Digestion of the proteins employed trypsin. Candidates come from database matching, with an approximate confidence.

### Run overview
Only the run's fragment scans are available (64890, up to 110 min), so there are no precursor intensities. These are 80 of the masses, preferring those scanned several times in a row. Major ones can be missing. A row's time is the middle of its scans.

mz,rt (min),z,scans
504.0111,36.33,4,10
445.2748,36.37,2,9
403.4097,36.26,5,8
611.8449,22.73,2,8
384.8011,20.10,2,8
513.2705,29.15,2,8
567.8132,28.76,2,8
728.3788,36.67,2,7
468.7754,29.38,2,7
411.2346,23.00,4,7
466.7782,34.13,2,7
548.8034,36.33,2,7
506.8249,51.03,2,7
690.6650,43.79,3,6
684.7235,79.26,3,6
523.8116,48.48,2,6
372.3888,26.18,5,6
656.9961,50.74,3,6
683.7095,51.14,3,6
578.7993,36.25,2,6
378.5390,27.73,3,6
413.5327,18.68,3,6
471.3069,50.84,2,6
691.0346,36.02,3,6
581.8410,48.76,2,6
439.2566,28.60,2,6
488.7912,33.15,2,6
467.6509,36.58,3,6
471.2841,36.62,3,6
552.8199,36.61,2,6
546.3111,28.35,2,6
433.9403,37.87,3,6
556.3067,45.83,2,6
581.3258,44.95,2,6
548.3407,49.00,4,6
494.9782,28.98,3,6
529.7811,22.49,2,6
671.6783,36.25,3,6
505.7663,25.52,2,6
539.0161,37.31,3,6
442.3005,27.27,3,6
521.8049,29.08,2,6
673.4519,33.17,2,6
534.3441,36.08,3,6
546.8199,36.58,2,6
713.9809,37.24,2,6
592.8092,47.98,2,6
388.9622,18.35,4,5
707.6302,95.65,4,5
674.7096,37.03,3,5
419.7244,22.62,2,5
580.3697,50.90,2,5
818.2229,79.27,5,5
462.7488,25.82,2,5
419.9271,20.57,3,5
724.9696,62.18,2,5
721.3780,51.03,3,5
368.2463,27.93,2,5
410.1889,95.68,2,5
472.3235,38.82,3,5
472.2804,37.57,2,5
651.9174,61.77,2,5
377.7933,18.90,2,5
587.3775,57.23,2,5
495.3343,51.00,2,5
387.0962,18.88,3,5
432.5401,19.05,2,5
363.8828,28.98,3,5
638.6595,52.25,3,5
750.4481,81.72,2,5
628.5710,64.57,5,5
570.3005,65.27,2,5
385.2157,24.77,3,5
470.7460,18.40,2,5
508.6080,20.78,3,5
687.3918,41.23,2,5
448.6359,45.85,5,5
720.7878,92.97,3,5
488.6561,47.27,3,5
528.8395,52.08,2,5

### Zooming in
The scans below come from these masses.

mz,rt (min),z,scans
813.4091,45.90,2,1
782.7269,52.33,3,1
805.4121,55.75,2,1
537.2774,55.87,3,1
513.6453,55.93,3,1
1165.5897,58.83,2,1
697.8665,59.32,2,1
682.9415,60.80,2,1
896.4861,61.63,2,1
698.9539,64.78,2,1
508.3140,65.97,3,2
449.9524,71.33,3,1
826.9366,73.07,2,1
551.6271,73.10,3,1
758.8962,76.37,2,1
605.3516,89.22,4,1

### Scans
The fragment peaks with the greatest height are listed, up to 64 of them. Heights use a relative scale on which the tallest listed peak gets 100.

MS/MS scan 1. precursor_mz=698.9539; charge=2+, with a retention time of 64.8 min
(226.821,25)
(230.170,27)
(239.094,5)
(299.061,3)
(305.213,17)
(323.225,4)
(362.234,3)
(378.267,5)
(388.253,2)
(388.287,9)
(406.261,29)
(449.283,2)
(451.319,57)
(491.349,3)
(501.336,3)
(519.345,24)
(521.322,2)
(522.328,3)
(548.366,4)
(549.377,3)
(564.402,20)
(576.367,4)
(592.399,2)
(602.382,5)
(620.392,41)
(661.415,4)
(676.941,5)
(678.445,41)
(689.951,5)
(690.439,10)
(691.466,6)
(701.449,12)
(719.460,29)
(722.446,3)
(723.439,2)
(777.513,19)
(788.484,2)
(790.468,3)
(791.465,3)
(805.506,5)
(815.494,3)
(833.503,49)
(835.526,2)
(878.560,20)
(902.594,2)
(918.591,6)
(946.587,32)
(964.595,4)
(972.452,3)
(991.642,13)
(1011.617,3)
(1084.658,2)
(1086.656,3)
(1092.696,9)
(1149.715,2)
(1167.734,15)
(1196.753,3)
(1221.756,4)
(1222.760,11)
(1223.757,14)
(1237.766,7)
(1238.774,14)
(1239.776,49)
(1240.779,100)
Call: (+304.21)-TLTVNIK(+304.21)
Conf.: 0.99
Also possible: none found
Assignments: y1 +K(+304.21) = 451.319, y2 +I = 564.402, y3 +N = 678.445, y4 +V = 777.513, y5 +T = 878.560, y6 +L = 991.642, b1 +(+304.21)-T = 406.261, b2 +L = 519.345, b3 +T = 620.392, b4 +V = 719.460, b5 +N = 833.503, b6 +I = 946.587, y3-NH3 = 661.415, b2-H2O = 501.336, b3-H2O = 602.382, b4-H2O = 701.449, b5-H2O = 815.494, a1 = 378.267, a2 = 491.349, a3 = 592.399, a4 = 691.466, a5 = 805.506, a6 = 918.591, prec-H2O++ = 689.951, prec-NH3++ = 690.439, whole tag = 305.213

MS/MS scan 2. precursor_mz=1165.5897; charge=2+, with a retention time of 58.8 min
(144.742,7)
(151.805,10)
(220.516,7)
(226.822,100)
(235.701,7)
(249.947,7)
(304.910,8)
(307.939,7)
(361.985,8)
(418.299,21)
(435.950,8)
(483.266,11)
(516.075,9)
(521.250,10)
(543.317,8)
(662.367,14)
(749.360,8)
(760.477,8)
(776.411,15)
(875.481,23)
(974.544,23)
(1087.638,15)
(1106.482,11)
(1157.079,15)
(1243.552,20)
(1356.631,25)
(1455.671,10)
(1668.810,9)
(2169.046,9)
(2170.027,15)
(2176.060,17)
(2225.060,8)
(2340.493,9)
Call: (+304.21)-IEDNVVIHENNVENMTR
Conf.: 0.99
Also possible: none found
Assignments: y4 = 521.250, y6 +VE = 749.360, y9 +ENN = 1106.482, y10 +H = 1243.552, y11 +I = 1356.631, y14 +NVV = 1668.810, b1 +(+304.21)-I = 418.299, b3 +ED = 662.367, b4 +N = 776.411, b5 +V = 875.481, b6 +V = 974.544, b7 +I = 1087.638, prec-NH3++ = 1157.079

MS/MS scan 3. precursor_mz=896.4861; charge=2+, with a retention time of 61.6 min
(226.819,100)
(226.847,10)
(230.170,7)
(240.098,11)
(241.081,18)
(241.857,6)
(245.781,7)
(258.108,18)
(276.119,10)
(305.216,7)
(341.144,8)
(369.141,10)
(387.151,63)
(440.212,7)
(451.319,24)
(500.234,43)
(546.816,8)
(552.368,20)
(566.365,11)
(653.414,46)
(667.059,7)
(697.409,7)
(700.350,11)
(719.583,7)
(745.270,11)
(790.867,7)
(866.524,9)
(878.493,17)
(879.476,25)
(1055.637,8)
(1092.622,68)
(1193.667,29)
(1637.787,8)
Call: (+42.01)-SEQLVTPENVTTK(+304.21)
Conf.: 0.95
Also possible: none found
Assignments: y1 +K(+304.21) = 451.319, y2 +T = 552.368, y3 +T = 653.414, y5 +NV = 866.524, y7 +PE = 1092.622, y7++ = 546.816, y8 +T = 1193.667, b3 +(+42.01)-SEQ = 387.151, b4 +L = 500.234, b6 +VT = 700.350, b2-H2O = 241.081, b3-H2O = 369.141, int(EQ-H2O) = 240.098, int(EQ) = 258.108, int(PEN) = 341.144, int(PENV) = 440.212, whole tag = 305.216

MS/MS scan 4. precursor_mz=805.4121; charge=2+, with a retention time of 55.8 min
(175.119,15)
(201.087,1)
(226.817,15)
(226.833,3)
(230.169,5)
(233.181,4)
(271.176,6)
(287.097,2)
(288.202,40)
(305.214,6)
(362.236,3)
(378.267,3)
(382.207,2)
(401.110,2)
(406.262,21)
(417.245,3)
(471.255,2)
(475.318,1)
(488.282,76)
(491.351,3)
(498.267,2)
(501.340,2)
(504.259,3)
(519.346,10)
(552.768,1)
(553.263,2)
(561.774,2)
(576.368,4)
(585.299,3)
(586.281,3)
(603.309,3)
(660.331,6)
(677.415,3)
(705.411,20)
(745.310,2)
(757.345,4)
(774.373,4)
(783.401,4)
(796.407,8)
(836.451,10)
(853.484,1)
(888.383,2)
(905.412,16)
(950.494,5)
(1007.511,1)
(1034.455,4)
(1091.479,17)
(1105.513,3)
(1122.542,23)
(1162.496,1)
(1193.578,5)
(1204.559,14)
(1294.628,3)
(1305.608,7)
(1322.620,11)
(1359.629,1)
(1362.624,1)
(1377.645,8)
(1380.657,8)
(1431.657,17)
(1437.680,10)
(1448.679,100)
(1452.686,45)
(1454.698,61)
Call: (+304.21)-TLGEMNGDAELR
Conf.: 0.99
Also possible: none found
Assignments: y1 +R = 175.119, y2 +L = 288.202, y3 +E = 417.245, y4 +A = 488.282, y5 +D = 603.309, y6 +G = 660.331, y7 +N = 774.373, y8 +M = 905.412, y9 +E = 1034.455, y10 +G = 1091.479, y11 +L = 1204.559, b1 +(+304.21)-T = 406.262, b2 +L = 519.346, b3 +G = 576.368, b4 +E = 705.411, b5 +M = 836.451, b6 +N = 950.494, b7 +G = 1007.511, b8 +D = 1122.542, b9 +A = 1193.578, b10 +E = 1322.620, y2-NH3 = 271.176, y4-NH3 = 471.255, y5-H2O = 585.299, y5-NH3 = 586.281, y7-NH3 = 757.345, y8-NH3 = 888.383, b2-H2O = 501.340, b8-NH3 = 1105.513, a1 = 378.267, a2 = 491.351, a4 = 677.415, a10 = 1294.628, prec-H2O++ = 796.407, int(AE) = 201.087, int(NGD) = 287.097, whole tag = 305.214

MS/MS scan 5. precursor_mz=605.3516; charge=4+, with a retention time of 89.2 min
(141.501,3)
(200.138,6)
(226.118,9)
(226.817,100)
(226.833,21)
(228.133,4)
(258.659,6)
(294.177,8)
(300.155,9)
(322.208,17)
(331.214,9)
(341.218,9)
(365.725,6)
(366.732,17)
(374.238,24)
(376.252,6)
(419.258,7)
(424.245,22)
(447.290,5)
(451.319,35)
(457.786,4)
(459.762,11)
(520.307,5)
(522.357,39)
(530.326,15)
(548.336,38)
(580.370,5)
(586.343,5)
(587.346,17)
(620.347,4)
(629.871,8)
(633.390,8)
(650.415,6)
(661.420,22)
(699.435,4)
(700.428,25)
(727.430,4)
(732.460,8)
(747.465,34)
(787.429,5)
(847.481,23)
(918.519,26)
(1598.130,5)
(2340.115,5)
Call: (+304.21)-AATLADAINLLADNPQAK(+304.21)
Conf.: 0.99
Also possible: none found
Assignments: y1 +K(+304.21) = 451.319, y2 +A = 522.357, y3 +Q = 650.415, y4 +P = 747.465, y4++ = 374.238, b1 +(+304.21)-A = 376.252, b2 +A = 447.290, b3 +T = 548.336, b4 +L = 661.420, b5 +A = 732.460, b6 +D = 847.481, b7 +A = 918.519, y3-NH3 = 633.390, y4-NH3++ = 365.725, b3-H2O = 530.326, int(IN-CO) = 200.138, int(PQ) = 226.118, int(IN) = 228.133, int(LAD) = 300.155, int(INL) = 341.218

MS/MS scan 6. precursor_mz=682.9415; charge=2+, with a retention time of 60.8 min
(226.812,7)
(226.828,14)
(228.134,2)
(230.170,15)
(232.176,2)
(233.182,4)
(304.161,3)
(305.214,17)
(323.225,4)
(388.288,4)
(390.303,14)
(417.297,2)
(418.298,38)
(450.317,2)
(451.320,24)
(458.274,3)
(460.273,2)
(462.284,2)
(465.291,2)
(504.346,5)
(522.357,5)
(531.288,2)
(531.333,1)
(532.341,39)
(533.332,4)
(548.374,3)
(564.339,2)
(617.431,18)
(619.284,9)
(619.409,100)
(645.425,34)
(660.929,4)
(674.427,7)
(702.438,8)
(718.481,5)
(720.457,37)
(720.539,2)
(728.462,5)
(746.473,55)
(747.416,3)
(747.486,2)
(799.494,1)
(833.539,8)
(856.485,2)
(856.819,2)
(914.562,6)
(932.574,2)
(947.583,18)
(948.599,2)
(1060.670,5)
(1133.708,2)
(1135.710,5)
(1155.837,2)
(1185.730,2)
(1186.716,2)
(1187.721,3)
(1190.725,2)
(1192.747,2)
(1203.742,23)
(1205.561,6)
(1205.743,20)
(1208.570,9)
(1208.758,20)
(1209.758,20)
Call: (+304.21)-LNITPAK(+304.21)
Conf.: 0.99
Also possible: none found
Assignments: y1 +K(+304.21) = 451.320, y2 +A = 522.357, y3 +P = 619.409, y4 +T = 720.457, y5 +I = 833.539, y6 +N = 947.583, b1 +(+304.21)-L = 418.298, b2 +N = 532.341, b3 +I = 645.425, b4 +T = 746.473, b6 +PA = 914.562, y6-H2O++ = 465.291, b4-H2O = 728.462, a1 = 390.303, a2 = 504.346, a3 = 617.431, a4 = 718.481, prec-NH3++ = 674.427, int(NI) = 228.134, whole tag = 305.214

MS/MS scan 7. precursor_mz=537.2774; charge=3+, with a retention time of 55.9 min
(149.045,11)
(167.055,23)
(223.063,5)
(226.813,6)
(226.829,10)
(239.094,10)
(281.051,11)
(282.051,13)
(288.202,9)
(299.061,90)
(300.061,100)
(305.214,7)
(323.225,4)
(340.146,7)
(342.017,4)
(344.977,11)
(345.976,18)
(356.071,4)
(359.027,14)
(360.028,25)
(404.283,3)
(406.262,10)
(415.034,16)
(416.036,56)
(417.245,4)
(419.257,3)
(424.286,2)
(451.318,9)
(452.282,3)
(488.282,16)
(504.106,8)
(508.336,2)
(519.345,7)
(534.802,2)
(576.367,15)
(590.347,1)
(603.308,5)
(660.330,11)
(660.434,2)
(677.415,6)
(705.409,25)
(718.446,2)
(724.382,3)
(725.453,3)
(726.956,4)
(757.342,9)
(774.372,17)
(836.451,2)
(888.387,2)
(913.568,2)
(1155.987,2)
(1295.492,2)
Same neutral mass as scan 4, in a different charge state and at about the same time. Shared peaks include that scan's b4, b5, y2, y3, y4, y5, y6 and y7.
Call: (+304.21)-TLGEMNGDAELR
Conf.: 0.99
Also possible: none found
Assignments: y2 +LR = 288.202, y3 +E = 417.245, y4 +A = 488.282, y5 +D = 603.308, y6 +G = 660.330, y7 +N = 774.372, b1 +(+304.21)-T = 406.262, b2 +L = 519.345, b3 +G = 576.367, b4 +E = 705.409, b5 +M = 836.451, y7-NH3 = 757.342, y8-NH3 = 888.387, a4 = 677.415, whole tag = 305.214

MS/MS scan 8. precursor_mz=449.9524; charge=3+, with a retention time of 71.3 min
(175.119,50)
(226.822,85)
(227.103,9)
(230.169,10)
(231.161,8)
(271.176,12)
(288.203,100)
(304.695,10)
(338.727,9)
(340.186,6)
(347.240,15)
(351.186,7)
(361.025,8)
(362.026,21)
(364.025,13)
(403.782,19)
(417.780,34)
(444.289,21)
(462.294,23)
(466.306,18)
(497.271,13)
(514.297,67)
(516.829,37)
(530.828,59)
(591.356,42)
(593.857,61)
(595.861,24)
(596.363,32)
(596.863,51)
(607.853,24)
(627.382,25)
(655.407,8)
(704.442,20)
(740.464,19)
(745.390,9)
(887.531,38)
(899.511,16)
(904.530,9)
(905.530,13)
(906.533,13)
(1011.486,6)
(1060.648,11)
Call: (+304.21)-RFILPELR
Conf.: 0.99
Also possible: none found
Assignments: y1 +R = 175.119, y2 +L = 288.203, y4 +PE = 514.297, y5 +L = 627.382, y6 +I = 740.464, y7 +F = 887.531, b1++ +(+304.21)-R = 231.161, b2++ +F = 304.695, b4++ +IL = 417.780, b5++ +P = 466.306, b6 +E = 1060.648, b6++ = 530.828, y2-NH3 = 271.176, y4-NH3 = 497.271, b2-NH3 = 591.356, b3-NH3 = 704.442, int(PE) = 227.103, int(LPE) = 340.186

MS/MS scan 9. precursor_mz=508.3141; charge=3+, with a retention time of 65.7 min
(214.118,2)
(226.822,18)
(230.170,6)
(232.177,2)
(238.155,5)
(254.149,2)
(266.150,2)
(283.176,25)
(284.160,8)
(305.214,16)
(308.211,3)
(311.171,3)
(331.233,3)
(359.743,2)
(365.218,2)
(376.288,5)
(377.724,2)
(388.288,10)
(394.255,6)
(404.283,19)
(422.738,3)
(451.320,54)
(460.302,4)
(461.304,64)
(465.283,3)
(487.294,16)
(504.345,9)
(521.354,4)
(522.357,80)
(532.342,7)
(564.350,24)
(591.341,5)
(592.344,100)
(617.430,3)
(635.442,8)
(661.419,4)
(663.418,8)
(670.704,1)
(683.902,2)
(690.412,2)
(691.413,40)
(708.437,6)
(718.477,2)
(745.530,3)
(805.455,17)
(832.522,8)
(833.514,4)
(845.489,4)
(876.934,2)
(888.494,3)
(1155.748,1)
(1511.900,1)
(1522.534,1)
Call: (+304.21)-VVMGNGPLK(+304.21)
Conf.: 0.98
Also possible: none found
Assignments: y1 +K(+304.21) = 451.320, y3++ +PL = 331.233, y4 +G = 718.477, y4++ = 359.743, y5 +N = 832.522, b1 +(+304.21)-V = 404.283, b4 +VMG = 691.413, b5 +N = 805.455, a1 = 376.288, a4 = 663.418, whole tag = 305.214

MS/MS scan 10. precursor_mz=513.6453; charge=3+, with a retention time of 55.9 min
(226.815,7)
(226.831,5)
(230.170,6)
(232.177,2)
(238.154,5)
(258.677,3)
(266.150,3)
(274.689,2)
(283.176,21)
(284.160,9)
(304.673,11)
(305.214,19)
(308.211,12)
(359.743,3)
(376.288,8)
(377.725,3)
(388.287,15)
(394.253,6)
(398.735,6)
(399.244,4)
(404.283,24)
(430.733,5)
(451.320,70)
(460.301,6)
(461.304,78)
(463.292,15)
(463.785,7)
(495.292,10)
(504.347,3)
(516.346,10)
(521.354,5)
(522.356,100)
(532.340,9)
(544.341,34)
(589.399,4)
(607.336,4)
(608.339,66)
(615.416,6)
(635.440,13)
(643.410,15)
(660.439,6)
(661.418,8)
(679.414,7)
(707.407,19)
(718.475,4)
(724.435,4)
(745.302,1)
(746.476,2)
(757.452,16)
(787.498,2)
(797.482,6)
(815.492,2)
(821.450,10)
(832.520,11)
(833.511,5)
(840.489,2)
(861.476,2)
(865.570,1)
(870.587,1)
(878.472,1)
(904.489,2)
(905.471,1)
Against scan 9, this peptide measures about 15.99 Da heavier. The peaks in common include scan 9's b1, y1, y4, y4++ and y5. Shifted by that mass: that scan's b4 to 707.407, b5 to 821.450.
Call: (+304.21)-VVM(+15.99)GNGPLK(+304.21)
Conf.: 0.98
Also possible: none found
Assignments: y1 +K(+304.21) = 451.320, y4 +GPL = 718.475, y4++ = 359.743, y5 +N = 832.520, b1 +(+304.21)-V = 404.283, b4 +VM(+15.99)G = 707.407, b5 +N = 821.450, b6 +G = 878.472, y5-NH3 = 815.492, b4-CH4SO = 643.410, b5-CH4SO = 757.452, a1 = 376.288, a4 = 679.414, whole tag = 305.214

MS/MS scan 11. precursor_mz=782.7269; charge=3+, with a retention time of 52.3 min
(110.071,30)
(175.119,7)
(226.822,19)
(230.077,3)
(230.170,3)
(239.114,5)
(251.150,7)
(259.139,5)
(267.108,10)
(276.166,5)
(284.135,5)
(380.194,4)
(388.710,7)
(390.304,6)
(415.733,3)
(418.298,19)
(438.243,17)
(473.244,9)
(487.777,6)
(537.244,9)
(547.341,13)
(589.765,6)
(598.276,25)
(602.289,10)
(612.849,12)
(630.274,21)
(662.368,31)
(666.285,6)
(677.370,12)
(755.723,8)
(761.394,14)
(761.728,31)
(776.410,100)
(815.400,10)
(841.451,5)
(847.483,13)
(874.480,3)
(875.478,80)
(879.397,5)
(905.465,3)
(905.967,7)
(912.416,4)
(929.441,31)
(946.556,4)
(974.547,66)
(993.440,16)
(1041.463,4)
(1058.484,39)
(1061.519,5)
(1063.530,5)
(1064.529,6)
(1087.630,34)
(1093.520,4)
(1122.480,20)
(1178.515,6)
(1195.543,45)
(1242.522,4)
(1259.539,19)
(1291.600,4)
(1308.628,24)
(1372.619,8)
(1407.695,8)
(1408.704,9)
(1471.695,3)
Relative to scan 2, the neutral mass is about 15.99 Da heavier. Recurring here: that scan's b1, b3, b4, b5, b6 and b7. Shifted by that mass: that scan's y4 to 537.244, y9 to 1122.480, y10 to 1259.539, y11 to 1372.619.
Call: (+304.21)-IEDNVVIHENNVENM(+15.99)TR
Conf.: 0.99
Also possible: none found
Assignments: y1 +R = 175.119, y2 +T = 276.166, y4 +NM(+15.99) = 537.244, y5 +E = 666.285, y7 +NV = 879.397, y8 +N = 993.440, y9 +E = 1122.480, y10 +H = 1259.539, y10++ = 630.274, y11 +I = 1372.619, y12 +V = 1471.695, b1 +(+304.21)-I = 418.298, b2 +E = 547.341, b3 +D = 662.368, b4 +N = 776.410, b5 +V = 875.478, b6 +V = 974.547, b7 +I = 1087.630, b8++ +H = 612.849, b9++ +E = 677.370, b13++ = 905.465, y2-NH3 = 259.139, y4-CH4SO = 473.244, y5-CH4SO = 602.289, y7-CH4SO = 815.400, y8-CH4SO = 929.441, y9-CH4SO = 1058.484, y10-CH4SO = 1195.543, y10-NH3 = 1242.522, y10-CH4SO++ = 598.276, y11-CH4SO = 1308.628, y12-CH4SO = 1407.695, a1 = 390.304, a5 = 847.483, a6 = 946.556, prec-CH4SO+++ = 761.394, int(DN) = 230.077, int(HE-CO) = 239.114, int(IH) = 251.150, int(HE) = 267.108, int(IHE) = 380.194, imm(H) = 110.071, prec-CH4SO+++ iso1 = 761.728, b13++ iso1 = 905.967, y12-CH4SO iso1 = 1408.704

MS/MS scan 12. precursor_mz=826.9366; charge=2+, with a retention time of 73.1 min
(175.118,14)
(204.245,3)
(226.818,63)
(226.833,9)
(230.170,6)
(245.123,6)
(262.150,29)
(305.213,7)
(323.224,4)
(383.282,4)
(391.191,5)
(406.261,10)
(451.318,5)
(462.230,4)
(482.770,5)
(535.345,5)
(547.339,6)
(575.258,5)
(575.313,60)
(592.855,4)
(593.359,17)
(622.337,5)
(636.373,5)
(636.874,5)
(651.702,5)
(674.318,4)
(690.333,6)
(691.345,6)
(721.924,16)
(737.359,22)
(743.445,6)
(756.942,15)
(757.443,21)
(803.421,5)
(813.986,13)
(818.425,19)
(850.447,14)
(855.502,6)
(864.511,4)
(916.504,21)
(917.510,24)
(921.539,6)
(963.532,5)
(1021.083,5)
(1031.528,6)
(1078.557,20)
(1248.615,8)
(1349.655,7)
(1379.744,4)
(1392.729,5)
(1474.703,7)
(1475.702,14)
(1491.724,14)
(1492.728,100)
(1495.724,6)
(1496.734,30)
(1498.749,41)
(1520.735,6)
Call: (+304.21)-TSEDLLDLAESR
Conf.: 0.99
Also possible: none found
Assignments: y1 +R = 175.118, y2 +S = 262.150, y3 +E = 391.191, y4 +A = 462.230, y5 +L = 575.313, y6 +D = 690.333, y7 +L = 803.421, y8 +L = 916.504, y9 +D = 1031.528, b1 +(+304.21)-T = 406.261, b3 +SE = 622.337, b4 +D = 737.359, b5 +L = 850.447, b6 +L = 963.532, b7 +D = 1078.557, y2-NH3 = 245.123, prec-NH3++ = 818.425, whole tag = 305.213, y8 iso1 = 917.510

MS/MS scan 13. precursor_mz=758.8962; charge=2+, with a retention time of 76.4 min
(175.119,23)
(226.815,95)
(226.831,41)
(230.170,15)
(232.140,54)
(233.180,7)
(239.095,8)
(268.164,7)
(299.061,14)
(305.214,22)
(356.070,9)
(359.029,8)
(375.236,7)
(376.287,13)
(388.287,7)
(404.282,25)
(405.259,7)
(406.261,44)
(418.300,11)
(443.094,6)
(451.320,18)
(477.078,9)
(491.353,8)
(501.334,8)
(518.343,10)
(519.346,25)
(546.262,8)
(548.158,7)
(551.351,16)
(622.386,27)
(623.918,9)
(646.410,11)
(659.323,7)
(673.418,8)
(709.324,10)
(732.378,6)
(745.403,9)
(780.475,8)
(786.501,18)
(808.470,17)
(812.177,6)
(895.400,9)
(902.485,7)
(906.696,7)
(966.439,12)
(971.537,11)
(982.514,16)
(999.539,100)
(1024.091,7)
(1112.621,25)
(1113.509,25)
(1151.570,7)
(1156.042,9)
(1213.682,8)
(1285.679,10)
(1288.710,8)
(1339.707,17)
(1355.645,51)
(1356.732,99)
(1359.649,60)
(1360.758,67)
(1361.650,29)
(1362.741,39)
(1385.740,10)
Call: (+304.21)-VFAWYQADGR
Conf.: 0.99
Also possible: none found
Assignments: y1 +R = 175.119, y2 +G = 232.140, y5 +QAD = 546.262, y6 +Y = 709.324, y7 +W = 895.400, y8 +A = 966.439, y9 +F = 1113.509, b1 +(+304.21)-V = 404.282, b2 +F = 551.351, b3 +A = 622.386, b4 +W = 808.470, b5 +Y = 971.537, a1 = 376.287, a4 = 780.475, whole tag = 305.214
Likely interfering peptide: (+304.21)-TIPGLIANMQR (2+), giving b2 = 519.346, b4 = 673.418, y6 = 732.378, b5 = 786.501, y8 = 902.485, y9 = 999.539, y10 = 1112.621

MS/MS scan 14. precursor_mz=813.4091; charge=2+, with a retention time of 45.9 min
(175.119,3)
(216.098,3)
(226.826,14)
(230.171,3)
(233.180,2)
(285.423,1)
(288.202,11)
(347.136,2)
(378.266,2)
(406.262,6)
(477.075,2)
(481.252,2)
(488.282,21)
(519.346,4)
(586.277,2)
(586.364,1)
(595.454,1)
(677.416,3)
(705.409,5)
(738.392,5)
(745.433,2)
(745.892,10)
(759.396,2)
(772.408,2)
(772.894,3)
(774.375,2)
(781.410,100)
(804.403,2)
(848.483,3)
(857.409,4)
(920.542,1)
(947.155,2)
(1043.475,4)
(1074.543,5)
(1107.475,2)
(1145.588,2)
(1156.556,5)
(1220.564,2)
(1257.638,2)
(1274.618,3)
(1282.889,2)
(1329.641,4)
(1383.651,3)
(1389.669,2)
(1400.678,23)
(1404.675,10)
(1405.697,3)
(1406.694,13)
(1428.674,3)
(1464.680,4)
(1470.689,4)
Compared with scan 7, this peptide measures about 15.99 Da heavier. Shared peaks include that scan's b1, b2, b4, y2, y4 and y7.
Call: (+304.21)-TLGEM(+15.99)NGDAELR
Conf.: 0.99
Also possible: none found
Assignments: y1 +R = 175.119, y2 +L = 288.202, y4 +AE = 488.282, y7 +NGD = 774.375, y10 +GEM(+15.99) = 1107.475, y11 +L = 1220.564, b1 +(+304.21)-T = 406.262, b2 +L = 519.346, b4 +GE = 705.409, y5-NH3 = 586.277, y8-CH4SO = 857.409, y10-CH4SO = 1043.475, y11-CH4SO = 1156.556, b8-CH4SO = 1074.543, b10-CH4SO = 1274.618, a1 = 378.266, a4 = 677.416, prec-CH4SO++ = 781.410, prec-H2O++ = 804.403

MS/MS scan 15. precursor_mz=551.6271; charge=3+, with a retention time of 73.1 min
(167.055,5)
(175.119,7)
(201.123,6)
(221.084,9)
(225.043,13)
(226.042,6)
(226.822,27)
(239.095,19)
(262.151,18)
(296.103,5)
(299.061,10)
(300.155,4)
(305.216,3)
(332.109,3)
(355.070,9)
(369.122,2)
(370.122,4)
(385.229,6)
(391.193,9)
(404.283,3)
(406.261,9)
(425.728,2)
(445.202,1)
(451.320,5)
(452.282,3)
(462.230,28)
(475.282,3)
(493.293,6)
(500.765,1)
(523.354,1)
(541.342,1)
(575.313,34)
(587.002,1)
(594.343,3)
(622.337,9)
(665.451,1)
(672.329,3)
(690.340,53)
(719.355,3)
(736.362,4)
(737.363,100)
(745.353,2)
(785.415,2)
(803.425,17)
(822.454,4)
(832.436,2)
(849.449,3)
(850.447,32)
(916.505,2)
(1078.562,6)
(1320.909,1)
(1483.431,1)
The same neutral mass as scan 12, at another charge and at about the same time. Recurring here: scan 12's y1, y2, y3, y4, y5, y6, y7 and y8.
Call: (+304.21)-TSEDLLDLAESR
Conf.: 0.99
Also possible: none found
Assignments: y1 +R = 175.119, y2 +S = 262.151, y3 +E = 391.193, y4 +A = 462.230, y5 +L = 575.313, y6 +D = 690.340, y7 +L = 803.425, y8 +L = 916.505, b1 +(+304.21)-T = 406.261, b2 +S = 493.293, b3 +E = 622.337, b4 +D = 737.363, b5 +L = 850.447, b7 +LD = 1078.562, y4-NH3 = 445.202, y6-H2O = 672.329, y7-H2O = 785.415, b2-H2O = 475.282, b4-H2O = 719.355, b5-H2O = 832.436, a3 = 594.343, a5 = 822.454, int(DLA) = 300.155, int(SED) = 332.109, whole tag = 305.216

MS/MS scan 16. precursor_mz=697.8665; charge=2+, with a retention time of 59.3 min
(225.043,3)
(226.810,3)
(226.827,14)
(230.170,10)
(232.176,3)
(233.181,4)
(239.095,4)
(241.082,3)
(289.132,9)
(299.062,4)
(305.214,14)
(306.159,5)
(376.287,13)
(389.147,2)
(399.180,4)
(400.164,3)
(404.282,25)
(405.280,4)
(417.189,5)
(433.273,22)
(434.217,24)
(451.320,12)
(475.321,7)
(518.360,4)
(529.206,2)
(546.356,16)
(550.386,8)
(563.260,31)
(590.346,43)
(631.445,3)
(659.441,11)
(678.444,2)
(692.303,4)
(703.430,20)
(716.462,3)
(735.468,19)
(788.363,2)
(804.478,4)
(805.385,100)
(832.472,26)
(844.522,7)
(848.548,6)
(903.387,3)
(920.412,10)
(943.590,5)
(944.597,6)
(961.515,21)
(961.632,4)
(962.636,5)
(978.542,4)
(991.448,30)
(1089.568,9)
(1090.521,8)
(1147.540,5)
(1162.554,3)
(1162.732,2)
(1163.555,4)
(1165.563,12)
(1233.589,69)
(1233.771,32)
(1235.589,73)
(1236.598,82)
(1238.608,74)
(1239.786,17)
Call: (+304.21)-VADLEEQMR
Conf.: 0.99
Also possible: none found
Assignments: y2 +MR = 306.159, y3 +Q = 434.217, y4 +E = 563.260, y5 +E = 692.303, y6 +L = 805.385, y7 +D = 920.412, y8 +A = 991.448, b1 +(+304.21)-V = 404.282, b2 +A = 475.321, b3 +D = 590.346, b4 +L = 703.430, b5 +E = 832.472, b6 +E = 961.515, b7 +Q = 1089.568, y2-NH3 = 289.132, y3-NH3 = 417.189, y6-NH3 = 788.363, y7-NH3 = 903.387, a1 = 376.287, a5 = 804.478, int(EQM) = 389.147, whole tag = 305.214
Likely interfering peptide: (+304.21)-QLIGQVK(+304.21) (2+), giving y1 = 451.320, b2 = 546.356, y2 = 550.386, b3 = 659.441, y3 = 678.444, b4 = 716.462, y4 = 735.468, b5 = 844.522, y5 = 848.548, b6 = 943.590, y6 = 961.632

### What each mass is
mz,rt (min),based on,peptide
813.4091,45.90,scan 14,(+304.21)-TLGEM(+15.99)NGDAELR
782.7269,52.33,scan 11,(+304.21)-IEDNVVIHENNVENM(+15.99)TR
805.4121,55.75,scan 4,(+304.21)-TLGEMNGDAELR
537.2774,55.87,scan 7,(+304.21)-TLGEMNGDAELR
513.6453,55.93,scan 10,(+304.21)-VVM(+15.99)GNGPLK(+304.21)
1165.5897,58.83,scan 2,(+304.21)-IEDNVVIHENNVENMTR
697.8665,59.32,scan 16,(+304.21)-VADLEEQMR
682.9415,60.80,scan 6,(+304.21)-LNITPAK(+304.21)
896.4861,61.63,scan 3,(+42.01)-SEQLVTPENVTTK(+304.21)
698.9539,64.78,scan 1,(+304.21)-TLTVNIK(+304.21)
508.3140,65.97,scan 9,(+304.21)-VVMGNGPLK(+304.21)
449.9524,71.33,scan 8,(+304.21)-RFILPELR
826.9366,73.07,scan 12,(+304.21)-TSEDLLDLAESR
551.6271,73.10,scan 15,(+304.21)-TSEDLLDLAESR
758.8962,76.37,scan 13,(+304.21)-VFAWYQADGR
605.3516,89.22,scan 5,(+304.21)-AATLADAINLLADNPQAK(+304.21)